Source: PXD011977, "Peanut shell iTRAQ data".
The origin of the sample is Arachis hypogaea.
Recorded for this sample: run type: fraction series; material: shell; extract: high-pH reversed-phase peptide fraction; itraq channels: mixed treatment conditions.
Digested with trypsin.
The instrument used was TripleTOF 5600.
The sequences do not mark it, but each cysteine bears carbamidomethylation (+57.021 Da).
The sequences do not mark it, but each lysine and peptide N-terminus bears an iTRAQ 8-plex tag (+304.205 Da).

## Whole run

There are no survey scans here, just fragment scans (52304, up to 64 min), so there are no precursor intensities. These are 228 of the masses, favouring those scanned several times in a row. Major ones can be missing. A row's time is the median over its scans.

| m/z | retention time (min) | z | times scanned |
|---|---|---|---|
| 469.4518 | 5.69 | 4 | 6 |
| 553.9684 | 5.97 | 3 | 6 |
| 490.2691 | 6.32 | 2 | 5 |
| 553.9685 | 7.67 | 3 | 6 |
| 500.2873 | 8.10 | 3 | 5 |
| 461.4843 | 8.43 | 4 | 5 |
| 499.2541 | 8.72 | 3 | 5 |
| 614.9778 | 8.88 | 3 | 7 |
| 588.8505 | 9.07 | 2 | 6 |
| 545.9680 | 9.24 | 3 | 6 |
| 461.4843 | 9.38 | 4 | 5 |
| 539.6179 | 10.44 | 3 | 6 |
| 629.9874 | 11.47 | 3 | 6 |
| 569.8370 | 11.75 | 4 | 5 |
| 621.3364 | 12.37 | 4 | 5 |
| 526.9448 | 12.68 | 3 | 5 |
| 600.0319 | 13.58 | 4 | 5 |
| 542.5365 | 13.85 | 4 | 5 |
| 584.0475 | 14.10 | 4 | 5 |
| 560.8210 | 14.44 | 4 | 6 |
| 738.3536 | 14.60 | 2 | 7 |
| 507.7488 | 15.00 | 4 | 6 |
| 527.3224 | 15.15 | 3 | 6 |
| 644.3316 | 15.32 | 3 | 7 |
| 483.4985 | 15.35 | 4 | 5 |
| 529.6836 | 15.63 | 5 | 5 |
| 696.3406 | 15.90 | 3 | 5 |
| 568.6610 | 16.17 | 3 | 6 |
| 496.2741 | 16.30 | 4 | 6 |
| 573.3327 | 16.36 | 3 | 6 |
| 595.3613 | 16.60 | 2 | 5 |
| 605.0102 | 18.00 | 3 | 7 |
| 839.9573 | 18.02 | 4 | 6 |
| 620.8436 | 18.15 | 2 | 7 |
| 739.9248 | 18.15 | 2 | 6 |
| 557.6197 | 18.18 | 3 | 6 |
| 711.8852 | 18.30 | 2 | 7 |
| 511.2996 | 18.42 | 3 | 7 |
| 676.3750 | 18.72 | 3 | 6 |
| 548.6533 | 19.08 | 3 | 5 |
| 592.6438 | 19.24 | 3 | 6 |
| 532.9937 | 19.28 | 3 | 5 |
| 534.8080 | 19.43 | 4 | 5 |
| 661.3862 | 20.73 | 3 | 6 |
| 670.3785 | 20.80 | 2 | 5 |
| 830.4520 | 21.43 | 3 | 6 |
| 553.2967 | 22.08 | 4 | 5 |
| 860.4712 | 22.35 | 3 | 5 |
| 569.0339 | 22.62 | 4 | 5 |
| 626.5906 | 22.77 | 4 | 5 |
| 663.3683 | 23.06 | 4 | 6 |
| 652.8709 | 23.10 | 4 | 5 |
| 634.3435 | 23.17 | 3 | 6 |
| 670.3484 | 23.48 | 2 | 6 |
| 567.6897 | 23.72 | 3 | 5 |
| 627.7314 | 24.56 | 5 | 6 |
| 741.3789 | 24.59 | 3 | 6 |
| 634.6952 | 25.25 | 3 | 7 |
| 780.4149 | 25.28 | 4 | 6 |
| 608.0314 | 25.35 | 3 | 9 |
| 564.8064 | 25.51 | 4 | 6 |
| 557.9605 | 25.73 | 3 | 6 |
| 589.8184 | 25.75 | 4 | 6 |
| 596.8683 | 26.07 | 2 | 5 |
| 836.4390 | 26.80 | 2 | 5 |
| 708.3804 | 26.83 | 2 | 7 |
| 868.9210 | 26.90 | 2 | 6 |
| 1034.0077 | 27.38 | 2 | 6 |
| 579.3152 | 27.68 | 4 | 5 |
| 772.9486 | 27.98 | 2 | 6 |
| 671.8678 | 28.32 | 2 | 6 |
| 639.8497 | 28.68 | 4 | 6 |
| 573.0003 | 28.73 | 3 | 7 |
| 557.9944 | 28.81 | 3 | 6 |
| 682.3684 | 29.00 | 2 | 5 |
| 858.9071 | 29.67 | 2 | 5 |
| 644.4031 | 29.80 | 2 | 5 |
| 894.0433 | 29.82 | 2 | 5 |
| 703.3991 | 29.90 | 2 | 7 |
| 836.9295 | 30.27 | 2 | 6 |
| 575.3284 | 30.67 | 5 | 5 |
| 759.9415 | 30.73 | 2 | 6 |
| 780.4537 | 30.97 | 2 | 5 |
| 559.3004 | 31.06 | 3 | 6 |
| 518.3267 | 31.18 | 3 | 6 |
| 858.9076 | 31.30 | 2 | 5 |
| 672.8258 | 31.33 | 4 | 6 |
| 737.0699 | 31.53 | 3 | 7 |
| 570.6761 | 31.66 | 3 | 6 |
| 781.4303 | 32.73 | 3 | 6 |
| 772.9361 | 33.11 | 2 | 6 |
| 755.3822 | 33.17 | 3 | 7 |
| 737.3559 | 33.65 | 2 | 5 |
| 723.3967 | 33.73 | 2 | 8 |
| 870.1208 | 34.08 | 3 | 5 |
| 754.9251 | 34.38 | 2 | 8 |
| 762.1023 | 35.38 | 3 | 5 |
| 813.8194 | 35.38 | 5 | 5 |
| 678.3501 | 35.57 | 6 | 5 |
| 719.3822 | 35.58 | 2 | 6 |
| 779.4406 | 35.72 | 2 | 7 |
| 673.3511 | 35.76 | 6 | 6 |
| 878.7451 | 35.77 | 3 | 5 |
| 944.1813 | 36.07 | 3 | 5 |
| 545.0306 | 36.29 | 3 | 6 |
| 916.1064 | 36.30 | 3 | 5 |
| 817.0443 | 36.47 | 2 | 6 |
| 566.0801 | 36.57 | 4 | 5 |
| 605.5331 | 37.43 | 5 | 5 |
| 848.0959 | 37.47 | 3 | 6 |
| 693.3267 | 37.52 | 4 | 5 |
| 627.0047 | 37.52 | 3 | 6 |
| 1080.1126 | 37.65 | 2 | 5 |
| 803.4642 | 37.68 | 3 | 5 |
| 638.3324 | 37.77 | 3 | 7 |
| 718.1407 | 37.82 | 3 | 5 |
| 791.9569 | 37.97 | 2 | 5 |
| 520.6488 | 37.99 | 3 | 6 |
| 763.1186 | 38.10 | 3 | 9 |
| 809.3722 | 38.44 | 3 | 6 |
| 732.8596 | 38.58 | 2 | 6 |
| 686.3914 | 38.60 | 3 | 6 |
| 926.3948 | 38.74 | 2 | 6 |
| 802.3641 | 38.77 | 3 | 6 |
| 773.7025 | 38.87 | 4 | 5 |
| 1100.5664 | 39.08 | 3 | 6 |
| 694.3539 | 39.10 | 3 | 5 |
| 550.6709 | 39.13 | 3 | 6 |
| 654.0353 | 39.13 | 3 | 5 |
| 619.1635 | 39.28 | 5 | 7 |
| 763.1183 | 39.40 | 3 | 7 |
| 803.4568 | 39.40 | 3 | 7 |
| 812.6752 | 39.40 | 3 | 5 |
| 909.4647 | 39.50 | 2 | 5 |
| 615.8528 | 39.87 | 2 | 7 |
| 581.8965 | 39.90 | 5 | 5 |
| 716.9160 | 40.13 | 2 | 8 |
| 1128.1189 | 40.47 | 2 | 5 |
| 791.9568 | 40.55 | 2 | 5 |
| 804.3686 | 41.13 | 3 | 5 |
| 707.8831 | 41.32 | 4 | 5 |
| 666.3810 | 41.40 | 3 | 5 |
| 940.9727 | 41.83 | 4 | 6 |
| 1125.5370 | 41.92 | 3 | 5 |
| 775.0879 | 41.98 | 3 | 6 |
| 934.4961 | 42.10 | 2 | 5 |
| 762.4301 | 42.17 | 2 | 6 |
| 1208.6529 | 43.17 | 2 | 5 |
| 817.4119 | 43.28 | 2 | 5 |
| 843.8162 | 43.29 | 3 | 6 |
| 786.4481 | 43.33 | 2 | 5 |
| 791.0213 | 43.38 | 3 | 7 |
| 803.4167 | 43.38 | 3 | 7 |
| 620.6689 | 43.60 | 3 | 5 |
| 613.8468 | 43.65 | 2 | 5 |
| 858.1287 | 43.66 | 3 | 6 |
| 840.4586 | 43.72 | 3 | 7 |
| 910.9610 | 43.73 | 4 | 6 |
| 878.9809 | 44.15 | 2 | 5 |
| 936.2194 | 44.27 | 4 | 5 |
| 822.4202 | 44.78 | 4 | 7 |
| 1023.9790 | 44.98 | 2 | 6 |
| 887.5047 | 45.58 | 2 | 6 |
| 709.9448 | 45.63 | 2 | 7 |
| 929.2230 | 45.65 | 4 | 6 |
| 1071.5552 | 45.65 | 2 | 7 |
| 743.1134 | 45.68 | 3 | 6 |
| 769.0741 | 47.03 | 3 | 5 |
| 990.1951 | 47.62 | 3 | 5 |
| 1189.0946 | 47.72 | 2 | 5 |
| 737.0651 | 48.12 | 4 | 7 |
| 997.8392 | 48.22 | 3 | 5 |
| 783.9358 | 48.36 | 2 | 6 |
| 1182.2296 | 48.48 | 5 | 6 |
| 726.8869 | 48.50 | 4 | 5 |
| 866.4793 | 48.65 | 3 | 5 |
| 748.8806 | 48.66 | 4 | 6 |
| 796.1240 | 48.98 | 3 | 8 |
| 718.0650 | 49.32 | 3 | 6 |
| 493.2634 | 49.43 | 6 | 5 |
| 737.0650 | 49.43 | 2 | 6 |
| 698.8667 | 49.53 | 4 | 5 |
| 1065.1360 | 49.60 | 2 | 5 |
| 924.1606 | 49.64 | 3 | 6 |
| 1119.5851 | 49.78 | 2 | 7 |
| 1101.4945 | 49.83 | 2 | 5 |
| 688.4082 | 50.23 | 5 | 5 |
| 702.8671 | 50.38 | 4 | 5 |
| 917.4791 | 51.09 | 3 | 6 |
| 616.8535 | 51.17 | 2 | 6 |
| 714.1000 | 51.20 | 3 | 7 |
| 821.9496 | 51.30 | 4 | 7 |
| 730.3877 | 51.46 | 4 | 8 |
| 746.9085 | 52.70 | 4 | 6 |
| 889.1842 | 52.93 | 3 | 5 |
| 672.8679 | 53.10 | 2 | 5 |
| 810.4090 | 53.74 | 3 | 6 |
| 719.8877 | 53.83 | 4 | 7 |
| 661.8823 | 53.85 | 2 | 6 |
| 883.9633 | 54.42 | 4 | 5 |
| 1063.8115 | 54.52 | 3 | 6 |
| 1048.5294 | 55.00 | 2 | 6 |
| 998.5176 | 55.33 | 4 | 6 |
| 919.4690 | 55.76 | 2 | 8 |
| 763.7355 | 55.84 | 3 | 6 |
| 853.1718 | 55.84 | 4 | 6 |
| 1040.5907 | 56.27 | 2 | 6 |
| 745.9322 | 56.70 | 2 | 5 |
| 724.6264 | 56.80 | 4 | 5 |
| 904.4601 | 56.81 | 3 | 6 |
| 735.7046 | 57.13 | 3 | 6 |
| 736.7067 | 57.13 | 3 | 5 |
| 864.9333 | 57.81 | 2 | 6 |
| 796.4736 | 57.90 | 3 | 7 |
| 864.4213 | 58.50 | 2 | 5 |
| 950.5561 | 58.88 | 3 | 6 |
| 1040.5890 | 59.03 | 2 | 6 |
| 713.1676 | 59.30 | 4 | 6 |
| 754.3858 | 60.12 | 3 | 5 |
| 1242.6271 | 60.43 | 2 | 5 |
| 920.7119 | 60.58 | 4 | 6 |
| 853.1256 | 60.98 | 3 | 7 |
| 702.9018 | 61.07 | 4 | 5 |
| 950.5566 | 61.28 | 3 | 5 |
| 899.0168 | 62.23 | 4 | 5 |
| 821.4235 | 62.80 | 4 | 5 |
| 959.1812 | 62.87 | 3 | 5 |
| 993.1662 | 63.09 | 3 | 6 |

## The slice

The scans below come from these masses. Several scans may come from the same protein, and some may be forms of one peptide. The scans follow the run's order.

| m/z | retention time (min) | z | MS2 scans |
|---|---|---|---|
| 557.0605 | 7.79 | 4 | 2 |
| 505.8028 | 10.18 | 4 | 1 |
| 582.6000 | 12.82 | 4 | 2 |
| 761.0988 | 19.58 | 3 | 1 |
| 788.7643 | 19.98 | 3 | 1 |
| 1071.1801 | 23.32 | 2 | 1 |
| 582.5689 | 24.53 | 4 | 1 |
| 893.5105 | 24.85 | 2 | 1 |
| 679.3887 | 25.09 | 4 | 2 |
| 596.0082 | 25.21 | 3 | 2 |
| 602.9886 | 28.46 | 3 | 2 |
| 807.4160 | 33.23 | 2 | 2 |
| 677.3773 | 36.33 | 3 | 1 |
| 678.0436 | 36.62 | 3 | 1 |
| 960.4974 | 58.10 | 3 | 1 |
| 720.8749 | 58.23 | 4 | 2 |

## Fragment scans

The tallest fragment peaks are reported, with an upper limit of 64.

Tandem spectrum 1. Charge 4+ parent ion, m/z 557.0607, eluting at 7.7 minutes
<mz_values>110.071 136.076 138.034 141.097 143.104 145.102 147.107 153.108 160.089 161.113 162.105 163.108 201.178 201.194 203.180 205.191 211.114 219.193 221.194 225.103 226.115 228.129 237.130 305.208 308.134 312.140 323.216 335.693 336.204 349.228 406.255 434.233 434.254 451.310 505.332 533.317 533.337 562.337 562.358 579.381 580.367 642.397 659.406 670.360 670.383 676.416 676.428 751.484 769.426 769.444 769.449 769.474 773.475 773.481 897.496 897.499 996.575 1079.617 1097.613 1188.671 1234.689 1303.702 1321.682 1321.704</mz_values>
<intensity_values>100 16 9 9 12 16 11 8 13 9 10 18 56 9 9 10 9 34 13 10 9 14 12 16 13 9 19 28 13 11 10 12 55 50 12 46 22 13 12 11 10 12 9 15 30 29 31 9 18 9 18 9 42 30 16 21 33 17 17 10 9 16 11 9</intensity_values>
Match: EVHVQVTHSMPPQK (0.99)
Protein: Acyl-[acyl-carrier-protein] desaturase (SAD1-1, E9JSA8)
Labelled peaks: 451.310 y1 | 579.381 y2 | 676.428 y3 | 773.481 y4 | 434.254 b1 | 533.317 b2 | 670.383 b3 | 335.693 b3^2 | 769.449 b4 | 897.499 b5 | 996.575 b6 | 1097.613 b7 | 1234.689 b8 | 1321.704 b9 | 562.358 y2-NH3 | 659.406 y3-NH3 | 769.426 y11-H2O^2 | 1079.617 b7-H2O | 1303.702 b9-H2O | 406.255 a1 | 505.332 a2 | 642.397 a3 | 336.204 int. VHV | 110.071 immonium H

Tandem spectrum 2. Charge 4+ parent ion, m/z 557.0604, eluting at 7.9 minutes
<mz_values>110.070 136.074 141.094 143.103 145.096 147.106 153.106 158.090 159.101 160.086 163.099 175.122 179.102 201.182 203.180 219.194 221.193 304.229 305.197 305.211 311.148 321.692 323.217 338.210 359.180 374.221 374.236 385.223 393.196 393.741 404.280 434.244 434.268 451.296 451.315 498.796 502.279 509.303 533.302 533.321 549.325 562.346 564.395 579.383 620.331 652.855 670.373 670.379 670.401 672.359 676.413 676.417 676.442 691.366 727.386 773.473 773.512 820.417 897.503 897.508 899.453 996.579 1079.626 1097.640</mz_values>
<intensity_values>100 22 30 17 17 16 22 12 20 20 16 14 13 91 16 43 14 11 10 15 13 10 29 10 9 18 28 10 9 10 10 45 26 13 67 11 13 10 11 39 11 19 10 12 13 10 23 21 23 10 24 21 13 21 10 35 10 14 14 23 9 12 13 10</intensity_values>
The same precursor as scan 1 and at about the same time. Recurring here: scan 1's b2, b3, b5, b6, y1, y2, y3 and y4.
Match: EVHVQVTHSMPPQK (0.98)
Protein: Acyl-[acyl-carrier-protein] desaturase (SAD1-1, E9JSA8)
Labelled peaks: 451.315 y1 | 579.383 y2 | 676.442 y3 | 773.473 y4 | 533.321 b2 | 670.379 b3 | 385.223 b4^2 | 897.508 b5 | 996.579 b6 | 498.796 b6^2 | 1097.640 b7 | 549.325 b7^2 | 562.346 y2-NH3 | 1079.626 b7-H2O | 652.855 b9-NH3^2 | 110.070 immonium H | 305.211 intact tag

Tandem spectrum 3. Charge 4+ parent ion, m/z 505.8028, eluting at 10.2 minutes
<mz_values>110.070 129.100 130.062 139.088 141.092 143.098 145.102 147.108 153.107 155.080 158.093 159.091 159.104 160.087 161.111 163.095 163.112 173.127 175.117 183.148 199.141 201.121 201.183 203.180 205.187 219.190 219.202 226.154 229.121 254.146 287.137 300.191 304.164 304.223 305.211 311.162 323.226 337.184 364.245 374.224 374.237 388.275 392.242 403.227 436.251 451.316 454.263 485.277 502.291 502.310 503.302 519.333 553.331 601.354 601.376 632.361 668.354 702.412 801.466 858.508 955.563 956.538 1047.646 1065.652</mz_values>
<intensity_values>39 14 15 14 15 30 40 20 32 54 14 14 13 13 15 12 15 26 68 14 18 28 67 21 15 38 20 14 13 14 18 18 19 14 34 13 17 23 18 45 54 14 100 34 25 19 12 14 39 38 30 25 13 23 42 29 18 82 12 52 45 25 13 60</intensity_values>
Match: SPGSKPGVTVVVER (0.99)
Protein: Transmembrane protein (Ahy_B05g079700, A0A444ZAN5)
Labelled peaks: 175.117 y1 | 304.164 y2 | 403.227 y3 | 502.291 y4 | 601.376 y5 | 702.412 y6 | 858.508 y8 | 955.563 y9 | 392.242 b1 | 1065.652 b5 | 158.093 y1-NH3 | 287.137 y2-NH3 | 485.277 y4-NH3 | 1047.646 b5-H2O | 601.354 b7-H2O^2 | 364.245 a1 | 300.191 int. VTV | 454.263 int. PGVTV | 553.331 int. PGVTVV | 305.211 intact tag

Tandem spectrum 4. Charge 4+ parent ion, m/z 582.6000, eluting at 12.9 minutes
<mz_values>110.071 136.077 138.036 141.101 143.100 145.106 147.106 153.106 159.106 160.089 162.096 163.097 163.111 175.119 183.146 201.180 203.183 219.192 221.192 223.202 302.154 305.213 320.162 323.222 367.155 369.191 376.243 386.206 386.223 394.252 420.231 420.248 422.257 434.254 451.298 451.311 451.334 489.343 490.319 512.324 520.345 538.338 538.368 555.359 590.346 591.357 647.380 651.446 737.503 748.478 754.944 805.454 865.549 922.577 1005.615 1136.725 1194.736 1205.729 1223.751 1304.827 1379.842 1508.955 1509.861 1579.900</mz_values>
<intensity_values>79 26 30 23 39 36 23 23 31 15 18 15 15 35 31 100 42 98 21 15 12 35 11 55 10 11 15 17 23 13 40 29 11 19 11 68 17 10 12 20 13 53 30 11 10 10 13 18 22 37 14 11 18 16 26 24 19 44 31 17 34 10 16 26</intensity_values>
Match: KQGTISVGEAPLSK (0.90)
Protein: DUF4005 domain-containing protein (Ahy_A01g000058, A0A445EJ70)
Labelled peaks: 451.311 y1 | 538.338 y2 | 651.446 y3 | 748.478 y4 | 737.503 b1 | 922.577 b3 | 512.324 b4^2 | 1136.725 b5 | 1223.751 b6 | 1379.842 b8 | 754.944 b9^2 | 1579.900 b10 | 520.345 y2-H2O | 1005.615 b4-H2O | 1205.729 b6-H2O | 1304.827 b7-H2O | 305.213 intact tag

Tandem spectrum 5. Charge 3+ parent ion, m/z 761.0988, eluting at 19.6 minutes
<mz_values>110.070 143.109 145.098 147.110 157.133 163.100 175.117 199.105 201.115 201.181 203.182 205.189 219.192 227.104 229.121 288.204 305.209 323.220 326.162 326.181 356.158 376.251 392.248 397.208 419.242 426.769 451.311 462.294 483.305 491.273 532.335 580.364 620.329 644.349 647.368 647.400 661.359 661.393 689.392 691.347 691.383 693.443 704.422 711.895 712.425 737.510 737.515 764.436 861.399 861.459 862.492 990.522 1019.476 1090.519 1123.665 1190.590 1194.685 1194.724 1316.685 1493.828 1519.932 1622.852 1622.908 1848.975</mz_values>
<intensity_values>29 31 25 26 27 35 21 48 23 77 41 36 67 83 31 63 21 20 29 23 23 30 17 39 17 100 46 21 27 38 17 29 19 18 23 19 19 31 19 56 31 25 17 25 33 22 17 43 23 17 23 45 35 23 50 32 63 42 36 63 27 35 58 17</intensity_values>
Match: KDIILAGTSQNEDLR (0.90)
Protein: a variant or close relative of H15 domain-containing protein (Ahy_B05g075290, A0A444Z0V8)
Labelled peaks: 175.117 y1 | 288.204 y2 | 861.399 y7 | 1019.476 y9 | 1090.519 y10 | 1316.685 y12 | 737.515 b1 | 426.769 b2^2

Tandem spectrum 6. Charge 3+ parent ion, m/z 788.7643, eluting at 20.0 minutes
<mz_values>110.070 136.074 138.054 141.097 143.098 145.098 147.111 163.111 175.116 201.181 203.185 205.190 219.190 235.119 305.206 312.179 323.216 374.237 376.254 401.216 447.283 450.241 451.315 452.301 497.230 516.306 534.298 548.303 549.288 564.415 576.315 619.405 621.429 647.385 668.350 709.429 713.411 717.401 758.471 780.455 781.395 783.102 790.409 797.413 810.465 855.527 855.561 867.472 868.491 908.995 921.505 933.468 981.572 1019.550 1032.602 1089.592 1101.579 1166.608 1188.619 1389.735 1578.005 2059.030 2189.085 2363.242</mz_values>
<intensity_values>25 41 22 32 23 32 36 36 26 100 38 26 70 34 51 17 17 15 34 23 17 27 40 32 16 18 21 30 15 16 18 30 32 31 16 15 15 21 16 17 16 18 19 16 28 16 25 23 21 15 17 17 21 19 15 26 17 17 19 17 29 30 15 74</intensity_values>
Match: AASLYGLGENTQPHGIK (0.90)
Protein: Alpha-xylosidase (Ahy_B05g076405, A0A444Z364)
Labelled peaks: 451.315 y1 | 621.429 y3 | 758.471 y4 | 855.527 y5 | 376.254 b1 | 447.283 b2 | 810.465 b5 | 867.472 b6 | 1166.608 b9 | 534.298 y7-NH3^2 | 516.306 b3-H2O | 783.102 parent-NH3^3 | 110.070 immonium H | 136.074 immonium Y

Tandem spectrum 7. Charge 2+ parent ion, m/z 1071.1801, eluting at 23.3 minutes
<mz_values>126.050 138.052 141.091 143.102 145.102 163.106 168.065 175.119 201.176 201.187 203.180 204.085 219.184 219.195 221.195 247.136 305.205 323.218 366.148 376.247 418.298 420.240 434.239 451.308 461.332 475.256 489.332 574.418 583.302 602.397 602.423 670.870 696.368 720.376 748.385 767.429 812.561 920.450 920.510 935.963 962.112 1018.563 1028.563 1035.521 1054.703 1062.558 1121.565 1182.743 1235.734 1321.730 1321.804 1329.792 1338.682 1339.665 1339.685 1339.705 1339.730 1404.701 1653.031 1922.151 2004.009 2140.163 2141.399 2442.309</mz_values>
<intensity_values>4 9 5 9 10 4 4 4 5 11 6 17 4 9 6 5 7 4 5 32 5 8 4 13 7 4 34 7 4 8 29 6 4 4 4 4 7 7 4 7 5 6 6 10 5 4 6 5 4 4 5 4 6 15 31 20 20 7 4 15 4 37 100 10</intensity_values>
Match: AILPLFQGNKK (0.99)
Protein: isoleucine--tRNA ligase (Ahy_A05g024756, A0A445D7A9)
Labelled peaks: 1054.703 y4 | 1182.743 y5 | 1329.792 y6 | 1653.031 y9 | 376.247 b1 | 489.332 b2 | 602.423 b3 | 812.561 b5 | 461.332 a2 | 574.418 a3

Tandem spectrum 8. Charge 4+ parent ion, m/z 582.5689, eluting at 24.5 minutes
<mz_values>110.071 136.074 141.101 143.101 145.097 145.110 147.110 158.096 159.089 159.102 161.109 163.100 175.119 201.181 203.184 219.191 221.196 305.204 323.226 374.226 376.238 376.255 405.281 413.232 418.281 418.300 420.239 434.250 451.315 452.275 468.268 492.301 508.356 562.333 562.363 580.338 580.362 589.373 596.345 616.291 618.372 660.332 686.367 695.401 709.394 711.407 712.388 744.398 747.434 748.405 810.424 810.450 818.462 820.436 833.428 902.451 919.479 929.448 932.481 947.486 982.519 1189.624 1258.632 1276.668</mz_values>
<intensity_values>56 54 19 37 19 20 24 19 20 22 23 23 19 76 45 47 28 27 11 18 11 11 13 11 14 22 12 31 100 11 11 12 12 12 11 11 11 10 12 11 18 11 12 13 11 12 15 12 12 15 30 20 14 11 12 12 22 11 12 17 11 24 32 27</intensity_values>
Match: LYNDHLESLQVMEK (0.99)
Protein: Protein FLX-like (Ahy_A04g017390, A0A445DAX2)
Labelled peaks: 451.315 y1 | 580.362 y2 | 711.407 y3 | 418.300 b1 | 695.401 b3 | 810.424 b4 | 947.486 b5 | 1189.624 b7 | 1276.668 b8 | 1258.632 b8-H2O | 686.367 b9-H2O^2 | 110.071 immonium H | 136.074 immonium Y

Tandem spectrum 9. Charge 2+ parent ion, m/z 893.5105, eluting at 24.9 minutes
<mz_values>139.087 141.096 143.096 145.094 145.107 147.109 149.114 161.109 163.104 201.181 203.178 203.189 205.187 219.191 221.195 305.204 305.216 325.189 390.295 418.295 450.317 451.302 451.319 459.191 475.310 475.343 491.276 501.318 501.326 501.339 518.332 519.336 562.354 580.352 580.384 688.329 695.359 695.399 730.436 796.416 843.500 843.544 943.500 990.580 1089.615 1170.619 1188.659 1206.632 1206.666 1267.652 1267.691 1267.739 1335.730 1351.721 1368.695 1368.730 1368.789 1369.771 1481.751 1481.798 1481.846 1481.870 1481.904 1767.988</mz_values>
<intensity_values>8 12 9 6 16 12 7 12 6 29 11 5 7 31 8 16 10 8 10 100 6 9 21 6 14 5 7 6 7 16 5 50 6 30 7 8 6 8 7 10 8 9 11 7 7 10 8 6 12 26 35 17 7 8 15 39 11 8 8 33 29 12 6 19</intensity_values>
Match: ITPNLFTDEK (0.99)
Protein: tRNA-binding domain-containing protein (Ahy_A10g048788, A0A445B5W2)
Labelled peaks: 451.319 y1 | 580.352 y2 | 695.399 y3 | 943.500 y5 | 1170.619 y7 | 1267.691 y8 | 1368.730 y9 | 418.295 b1 | 519.336 b2 | 730.436 b4 | 990.580 b6 | 1206.666 b8 | 1335.730 b9 | 562.354 y2-H2O | 1351.721 y9-NH3 | 501.339 b2-H2O | 1188.659 b8-H2O | 390.295 a1 | 688.329 int. PNLFTD

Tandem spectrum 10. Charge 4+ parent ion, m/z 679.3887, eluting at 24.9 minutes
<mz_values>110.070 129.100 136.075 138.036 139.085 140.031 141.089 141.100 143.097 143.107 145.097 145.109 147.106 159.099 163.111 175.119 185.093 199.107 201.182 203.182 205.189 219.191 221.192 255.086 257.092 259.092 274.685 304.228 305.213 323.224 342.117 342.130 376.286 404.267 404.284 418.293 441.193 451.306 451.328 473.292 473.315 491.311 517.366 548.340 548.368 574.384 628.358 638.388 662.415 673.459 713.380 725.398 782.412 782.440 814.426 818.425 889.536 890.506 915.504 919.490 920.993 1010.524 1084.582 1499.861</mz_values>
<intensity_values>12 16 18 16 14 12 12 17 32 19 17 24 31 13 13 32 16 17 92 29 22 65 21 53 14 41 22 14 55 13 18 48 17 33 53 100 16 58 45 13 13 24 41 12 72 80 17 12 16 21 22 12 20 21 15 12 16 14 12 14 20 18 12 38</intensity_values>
Match: VSFSGIDGKPEDVLNPK (0.99)
Protein: tRNA-binding domain-containing protein (Ahy_A10g048788, A0A445B5W2)
Labelled peaks: 548.368 y2 | 274.685 y2^2 | 662.415 y3 | 404.284 b1 | 491.311 b2 | 638.388 b3 | 782.440 b5 | 1499.861 b9 | 920.993 b12^2 | 376.286 a1 | 305.213 intact tag

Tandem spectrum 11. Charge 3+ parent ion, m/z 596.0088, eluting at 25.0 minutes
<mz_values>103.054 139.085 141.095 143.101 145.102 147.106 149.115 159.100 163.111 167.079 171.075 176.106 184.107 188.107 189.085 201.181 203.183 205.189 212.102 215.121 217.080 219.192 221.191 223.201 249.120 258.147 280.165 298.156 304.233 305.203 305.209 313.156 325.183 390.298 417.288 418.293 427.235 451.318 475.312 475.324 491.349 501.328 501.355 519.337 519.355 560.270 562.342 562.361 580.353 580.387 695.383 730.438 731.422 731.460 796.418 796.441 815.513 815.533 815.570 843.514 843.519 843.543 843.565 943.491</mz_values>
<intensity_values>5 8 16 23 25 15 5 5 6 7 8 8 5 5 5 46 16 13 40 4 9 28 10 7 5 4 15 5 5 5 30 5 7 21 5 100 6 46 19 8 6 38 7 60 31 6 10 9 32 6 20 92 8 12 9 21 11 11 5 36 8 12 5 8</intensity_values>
The same neutral mass as scan 9, in a different charge state and at about the same time. Recurring here: that scan's b1, b2, b4, y1, y2 and y5.
Match: ITPNLFTDEK (0.99)
Protein: tRNA-binding domain-containing protein (Ahy_A10g048788, A0A445B5W2)
Labelled peaks: 451.318 y1 | 580.353 y2 | 695.383 y3 | 796.441 y4 | 943.491 y5 | 418.293 b1 | 519.337 b2 | 730.438 b4 | 843.519 b5 | 562.342 y2-H2O | 501.328 b2-H2O | 390.298 a1 | 491.349 a2 | 184.107 int. PN-CO | 189.085 int. TD-CO | 212.102 int. PN | 217.080 int. TD | 249.120 int. FT | 325.183 int. PNL | 305.209 intact tag

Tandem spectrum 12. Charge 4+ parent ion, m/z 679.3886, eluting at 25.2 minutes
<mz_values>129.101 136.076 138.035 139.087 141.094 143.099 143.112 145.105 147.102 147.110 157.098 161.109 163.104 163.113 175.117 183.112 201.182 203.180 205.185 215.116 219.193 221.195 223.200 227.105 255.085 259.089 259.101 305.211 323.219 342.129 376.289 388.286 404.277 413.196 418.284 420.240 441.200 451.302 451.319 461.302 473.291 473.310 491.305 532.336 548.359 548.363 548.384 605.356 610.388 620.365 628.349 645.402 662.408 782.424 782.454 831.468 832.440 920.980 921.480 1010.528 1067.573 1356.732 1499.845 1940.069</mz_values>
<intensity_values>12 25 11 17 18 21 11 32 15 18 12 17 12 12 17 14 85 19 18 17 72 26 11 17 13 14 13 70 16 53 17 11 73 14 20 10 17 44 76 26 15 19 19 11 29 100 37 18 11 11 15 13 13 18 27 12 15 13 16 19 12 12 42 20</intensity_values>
Same precursor as scan 10 and at about the same time. The peaks in common include that scan's b1, b2, b5, b9, b12^2, y2 and y3.
Match: VSFSGIDGKPEDVLNPK (0.99)
Protein: tRNA-binding domain-containing protein (Ahy_A10g048788, A0A445B5W2)
Labelled peaks: 451.319 y1 | 548.363 y2 | 662.408 y3 | 404.277 b1 | 491.305 b2 | 782.424 b5 | 1010.528 b7 | 1067.573 b8 | 1499.845 b9 | 920.980 b12^2 | 1940.069 b13 | 473.291 b2-H2O | 620.365 b3-H2O | 376.289 a1 | 610.388 a3 | 305.211 intact tag | 921.480 b12^2 13C

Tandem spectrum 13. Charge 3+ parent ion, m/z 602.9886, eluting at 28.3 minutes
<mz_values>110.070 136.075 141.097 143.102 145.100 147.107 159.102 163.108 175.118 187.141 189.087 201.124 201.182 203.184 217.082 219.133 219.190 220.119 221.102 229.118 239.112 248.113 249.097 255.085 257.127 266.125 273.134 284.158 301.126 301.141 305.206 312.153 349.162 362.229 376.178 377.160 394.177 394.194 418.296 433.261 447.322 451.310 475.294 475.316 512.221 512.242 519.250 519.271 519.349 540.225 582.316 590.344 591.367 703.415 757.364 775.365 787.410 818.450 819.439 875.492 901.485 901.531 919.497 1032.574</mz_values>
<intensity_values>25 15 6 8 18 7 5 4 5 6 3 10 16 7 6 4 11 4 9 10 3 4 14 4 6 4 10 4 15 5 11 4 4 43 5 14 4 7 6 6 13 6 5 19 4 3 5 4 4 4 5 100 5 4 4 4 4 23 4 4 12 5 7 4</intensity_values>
Match: GLDIDTIQQHYTV (0.99)
Protein: Plasma membrane ATPase (Ahy_A04g020463, A0A445DHT1)
Labelled peaks: 219.133 y2 | 519.250 y4 | 775.365 y6 | 362.229 b1 | 475.316 b2 | 590.344 b3 | 703.415 b4 | 818.450 b5 | 919.497 b6 | 1032.574 b7 | 201.124 y2-H2O | 757.364 y6-H2O | 901.485 b6-H2O | 447.322 a2 | 189.087 int. DT-CO | 217.082 int. DT | 229.118 int. LD | 273.134 int. HY-CO | 301.126 int. HY | 110.070 immonium H | 136.075 immonium Y

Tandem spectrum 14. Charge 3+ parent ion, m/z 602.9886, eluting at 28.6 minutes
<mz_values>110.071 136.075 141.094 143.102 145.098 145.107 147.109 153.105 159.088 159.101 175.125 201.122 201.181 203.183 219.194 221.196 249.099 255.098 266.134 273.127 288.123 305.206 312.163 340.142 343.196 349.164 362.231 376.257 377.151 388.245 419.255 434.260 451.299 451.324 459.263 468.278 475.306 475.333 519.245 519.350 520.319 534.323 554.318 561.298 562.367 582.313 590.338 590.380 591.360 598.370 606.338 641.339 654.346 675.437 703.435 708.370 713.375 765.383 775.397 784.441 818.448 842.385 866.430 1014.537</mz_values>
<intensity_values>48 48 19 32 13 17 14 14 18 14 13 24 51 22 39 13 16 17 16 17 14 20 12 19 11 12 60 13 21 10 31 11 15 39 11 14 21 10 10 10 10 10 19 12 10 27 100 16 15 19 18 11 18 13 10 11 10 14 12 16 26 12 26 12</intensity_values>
Same precursor as scan 13 and at about the same time. The peaks in common include that scan's b1, b3, b5 and y4.
Match: GLDIDTIQQHYTV (0.90)
Protein: Plasma membrane ATPase (Ahy_A04g020463, A0A445DHT1)
Labelled peaks: 519.245 y4 | 362.231 b1 | 590.338 b3 | 818.448 b5 | 713.375 b10^2 | 201.122 y2-H2O | 343.196 int. TIQ | 110.071 immonium H | 136.075 immonium Y

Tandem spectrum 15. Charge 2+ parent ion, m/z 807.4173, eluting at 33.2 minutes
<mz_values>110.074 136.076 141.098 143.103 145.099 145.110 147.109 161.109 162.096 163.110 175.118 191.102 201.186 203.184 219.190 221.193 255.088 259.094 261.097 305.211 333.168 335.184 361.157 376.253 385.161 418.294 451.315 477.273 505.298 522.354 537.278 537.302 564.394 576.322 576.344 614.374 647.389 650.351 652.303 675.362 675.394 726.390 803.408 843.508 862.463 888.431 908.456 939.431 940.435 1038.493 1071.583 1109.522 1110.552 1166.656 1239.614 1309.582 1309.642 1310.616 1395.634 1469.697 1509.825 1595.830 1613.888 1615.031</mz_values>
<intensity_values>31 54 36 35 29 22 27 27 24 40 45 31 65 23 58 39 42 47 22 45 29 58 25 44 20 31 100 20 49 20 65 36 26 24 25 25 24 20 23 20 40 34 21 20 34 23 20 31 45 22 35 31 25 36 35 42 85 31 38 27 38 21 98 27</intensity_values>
Match: AEAVWTDFSQR (0.99)
Protein: Poly [ADP-ribose] polymerase (Ahy_B03g068650, A0A445AAI3)
Labelled peaks: 175.118 y1 | 537.278 y4 | 652.303 y5 | 939.431 y7 | 1038.493 y8 | 1109.522 y9 | 376.253 b1 | 505.298 b2 | 576.322 b3 | 675.394 b4 | 305.211 intact tag

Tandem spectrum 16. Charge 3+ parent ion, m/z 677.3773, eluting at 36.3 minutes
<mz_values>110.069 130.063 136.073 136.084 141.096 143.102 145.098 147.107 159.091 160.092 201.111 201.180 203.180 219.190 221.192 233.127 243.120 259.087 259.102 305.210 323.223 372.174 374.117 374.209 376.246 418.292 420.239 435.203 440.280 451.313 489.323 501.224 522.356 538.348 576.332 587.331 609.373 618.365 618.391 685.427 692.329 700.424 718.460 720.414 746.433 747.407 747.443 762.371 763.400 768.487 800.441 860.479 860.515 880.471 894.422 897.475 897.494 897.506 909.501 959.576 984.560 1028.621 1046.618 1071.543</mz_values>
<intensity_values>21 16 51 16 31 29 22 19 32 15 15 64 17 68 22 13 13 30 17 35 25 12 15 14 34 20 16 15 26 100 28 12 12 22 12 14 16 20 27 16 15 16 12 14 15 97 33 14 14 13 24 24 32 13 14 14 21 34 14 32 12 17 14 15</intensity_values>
Match: ALEELVSSPDFSK (0.99)
Protein: Transmembrane protein (Ahy_B05g079700, A0A444ZAN5)
Labelled peaks: 451.313 y1 | 538.348 y2 | 685.427 y3 | 800.441 y4 | 897.494 y5 | 1071.543 y7 | 376.246 b1 | 489.323 b2 | 618.365 b3 | 747.407 b4 | 860.515 b5 | 959.576 b6 | 1046.618 b7 | 880.471 y5-NH3 | 372.174 int. LEE | 305.210 intact tag

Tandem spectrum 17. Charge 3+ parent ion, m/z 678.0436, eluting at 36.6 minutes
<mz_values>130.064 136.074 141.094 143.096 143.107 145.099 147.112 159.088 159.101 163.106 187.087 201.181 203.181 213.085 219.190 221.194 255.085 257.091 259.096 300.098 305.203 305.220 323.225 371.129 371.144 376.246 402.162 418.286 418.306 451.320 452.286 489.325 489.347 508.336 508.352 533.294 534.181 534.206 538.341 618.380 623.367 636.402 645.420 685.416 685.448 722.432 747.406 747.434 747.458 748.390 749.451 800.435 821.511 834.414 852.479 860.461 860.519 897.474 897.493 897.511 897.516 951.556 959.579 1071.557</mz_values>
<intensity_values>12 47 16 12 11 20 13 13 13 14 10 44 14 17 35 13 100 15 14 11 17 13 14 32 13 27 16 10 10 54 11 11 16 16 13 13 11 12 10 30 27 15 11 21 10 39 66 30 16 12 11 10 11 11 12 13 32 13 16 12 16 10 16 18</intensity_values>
Match: ALEELVSSPDFSK isolated at M+2 (0.99)
Protein: Transmembrane protein (Ahy_B05g079700, A0A444ZAN5)
Labelled peaks: 451.320 y1 | 538.341 y2 | 685.416 y3 | 800.435 y4 | 897.493 y5 | 1071.557 y7 | 376.246 b1 | 489.325 b2 | 618.380 b3 | 747.406 b4 | 860.519 b5 | 959.579 b6

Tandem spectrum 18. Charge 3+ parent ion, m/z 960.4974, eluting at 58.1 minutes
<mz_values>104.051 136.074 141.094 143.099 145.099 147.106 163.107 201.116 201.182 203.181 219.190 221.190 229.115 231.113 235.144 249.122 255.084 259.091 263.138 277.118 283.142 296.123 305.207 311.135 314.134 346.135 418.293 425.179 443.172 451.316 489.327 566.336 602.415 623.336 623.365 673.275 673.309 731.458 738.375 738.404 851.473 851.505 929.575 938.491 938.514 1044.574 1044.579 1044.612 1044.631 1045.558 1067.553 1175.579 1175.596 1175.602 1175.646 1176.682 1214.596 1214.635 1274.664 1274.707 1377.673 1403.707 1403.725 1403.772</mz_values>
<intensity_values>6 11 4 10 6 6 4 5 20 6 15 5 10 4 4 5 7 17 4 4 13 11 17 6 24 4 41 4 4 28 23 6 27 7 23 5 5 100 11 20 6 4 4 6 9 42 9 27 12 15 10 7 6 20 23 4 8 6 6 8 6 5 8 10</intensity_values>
Match: IALEPTDMVEVYFESLDGDK (0.99)
Protein: isoleucine--tRNA ligase (Ahy_A05g024756, A0A445D7A9)
Labelled peaks: 451.316 y1 | 566.336 y2 | 623.365 y3 | 738.404 y4 | 851.473 y5 | 938.514 y6 | 1067.553 y7 | 1214.635 y8 | 1377.673 y9 | 418.293 b1 | 489.327 b2 | 602.415 b3 | 731.458 b4 | 929.575 b6 | 1044.579 b7 | 1175.646 b8 | 1274.707 b9 | 1403.725 b10 | 229.115 int. VE | 231.113 int. MV | 235.144 int. VY-CO | 249.122 int. FE-CO | 263.138 int. VY | 277.118 int. FE | 296.123 int. PTD-H2O | 314.134 int. PTD | 443.172 int. EPTD | 104.051 immonium M | 136.074 immonium Y

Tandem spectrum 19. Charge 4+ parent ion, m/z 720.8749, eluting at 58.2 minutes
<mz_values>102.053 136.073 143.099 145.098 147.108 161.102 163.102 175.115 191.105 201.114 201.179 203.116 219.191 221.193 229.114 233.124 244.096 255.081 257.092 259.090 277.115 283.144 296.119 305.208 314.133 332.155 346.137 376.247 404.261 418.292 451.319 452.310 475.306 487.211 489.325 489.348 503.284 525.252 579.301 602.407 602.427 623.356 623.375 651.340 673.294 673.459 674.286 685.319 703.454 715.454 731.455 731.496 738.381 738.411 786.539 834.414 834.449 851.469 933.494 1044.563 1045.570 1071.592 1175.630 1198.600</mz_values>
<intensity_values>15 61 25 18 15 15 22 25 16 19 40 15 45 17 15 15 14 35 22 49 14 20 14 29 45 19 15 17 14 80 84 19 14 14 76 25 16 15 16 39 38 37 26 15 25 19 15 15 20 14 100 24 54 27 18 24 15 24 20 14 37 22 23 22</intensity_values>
Match: IALEPTDMVEVYFESLDGDK isolated at M+1 (0.90)
Protein: isoleucine--tRNA ligase (Ahy_A05g024756, A0A445D7A9)
Labelled peaks: 451.319 y1 | 623.375 y3 | 738.381 y4 | 851.469 y5 | 418.292 b1 | 489.325 b2 | 602.427 b3 | 731.455 b4 | 1044.563 b7 | 1175.630 b8 | 834.449 y5-NH3 | 314.133 int. PTD | 136.073 immonium Y | 305.208 intact tag | 1045.570 b7 13C

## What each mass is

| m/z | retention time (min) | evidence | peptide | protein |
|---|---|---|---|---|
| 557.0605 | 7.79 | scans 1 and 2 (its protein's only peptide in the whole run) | EVHVQVTHSMPPQK | SAD1-1 (rests on one peptide) |
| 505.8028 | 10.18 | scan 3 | SPGSKPGVTVVVER | Transmembrane protein (A0A444ZAN5) |
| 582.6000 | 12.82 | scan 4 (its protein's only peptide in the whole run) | KQGTISVGEAPLSK | DUF4005 domain-containing protein (A0A445EJ70) (rests on one peptide) |
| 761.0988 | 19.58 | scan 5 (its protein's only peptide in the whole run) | KDIILAGTSQNEDLR | a variant or close relative of H15 domain-containing protein (A0A444Z0V8) (rests on one peptide) |
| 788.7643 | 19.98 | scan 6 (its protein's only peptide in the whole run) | AASLYGLGENTQPHGIK | Alpha-xylosidase (A0A444Z364) (rests on one peptide) |
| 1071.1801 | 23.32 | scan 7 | AILPLFQGNKK | isoleucine--tRNA ligase (A0A445D7A9) |
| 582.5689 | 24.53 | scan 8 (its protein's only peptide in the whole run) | LYNDHLESLQVMEK | Protein FLX-like (A0A445DAX2) (rests on one peptide) |
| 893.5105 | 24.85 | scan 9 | ITPNLFTDEK | tRNA-binding domain-containing protein (A0A445B5W2) |
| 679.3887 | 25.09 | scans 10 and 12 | VSFSGIDGKPEDVLNPK | tRNA-binding domain-containing protein (A0A445B5W2) |
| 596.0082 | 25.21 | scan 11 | ITPNLFTDEK | tRNA-binding domain-containing protein (A0A445B5W2) |
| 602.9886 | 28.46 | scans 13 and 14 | GLDIDTIQQHYTV | Plasma membrane ATPase (A0A445DHT1) |
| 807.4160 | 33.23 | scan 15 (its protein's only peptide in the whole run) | AEAVWTDFSQR | Poly [ADP-ribose] polymerase (A0A445AAI3) (rests on one peptide) |
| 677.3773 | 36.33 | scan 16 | ALEELVSSPDFSK | Transmembrane protein (A0A444ZAN5) |
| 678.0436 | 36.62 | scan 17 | ALEELVSSPDFSK isolated at M+2 | Transmembrane protein (A0A444ZAN5) |
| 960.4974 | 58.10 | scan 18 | IALEPTDMVEVYFESLDGDK | isoleucine--tRNA ligase (A0A445D7A9) |
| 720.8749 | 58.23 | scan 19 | IALEPTDMVEVYFESLDGDK isolated at M+1 | isoleucine--tRNA ligase (A0A445D7A9) |

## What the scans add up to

- Scans 3, 16 and 17: 2 peptides of Transmembrane protein (Ahy_B05g079700, A0A444ZAN5). These scans cover residues 54-67 and 452-464 of its 491 residues.
- Scans 7, 18 and 19: 2 peptides of isoleucine--tRNA ligase (Ahy_A05g024756, A0A445D7A9). These scans cover residues 1027-1046 and 1109-1119 of its 1195 residues.
- Scans 9, 10, 11 and 12: 2 peptides of tRNA-binding domain-containing protein (Ahy_A10g048788, A0A445B5W2). These scans cover residues 342-358 and 365-374 of its 401 residues.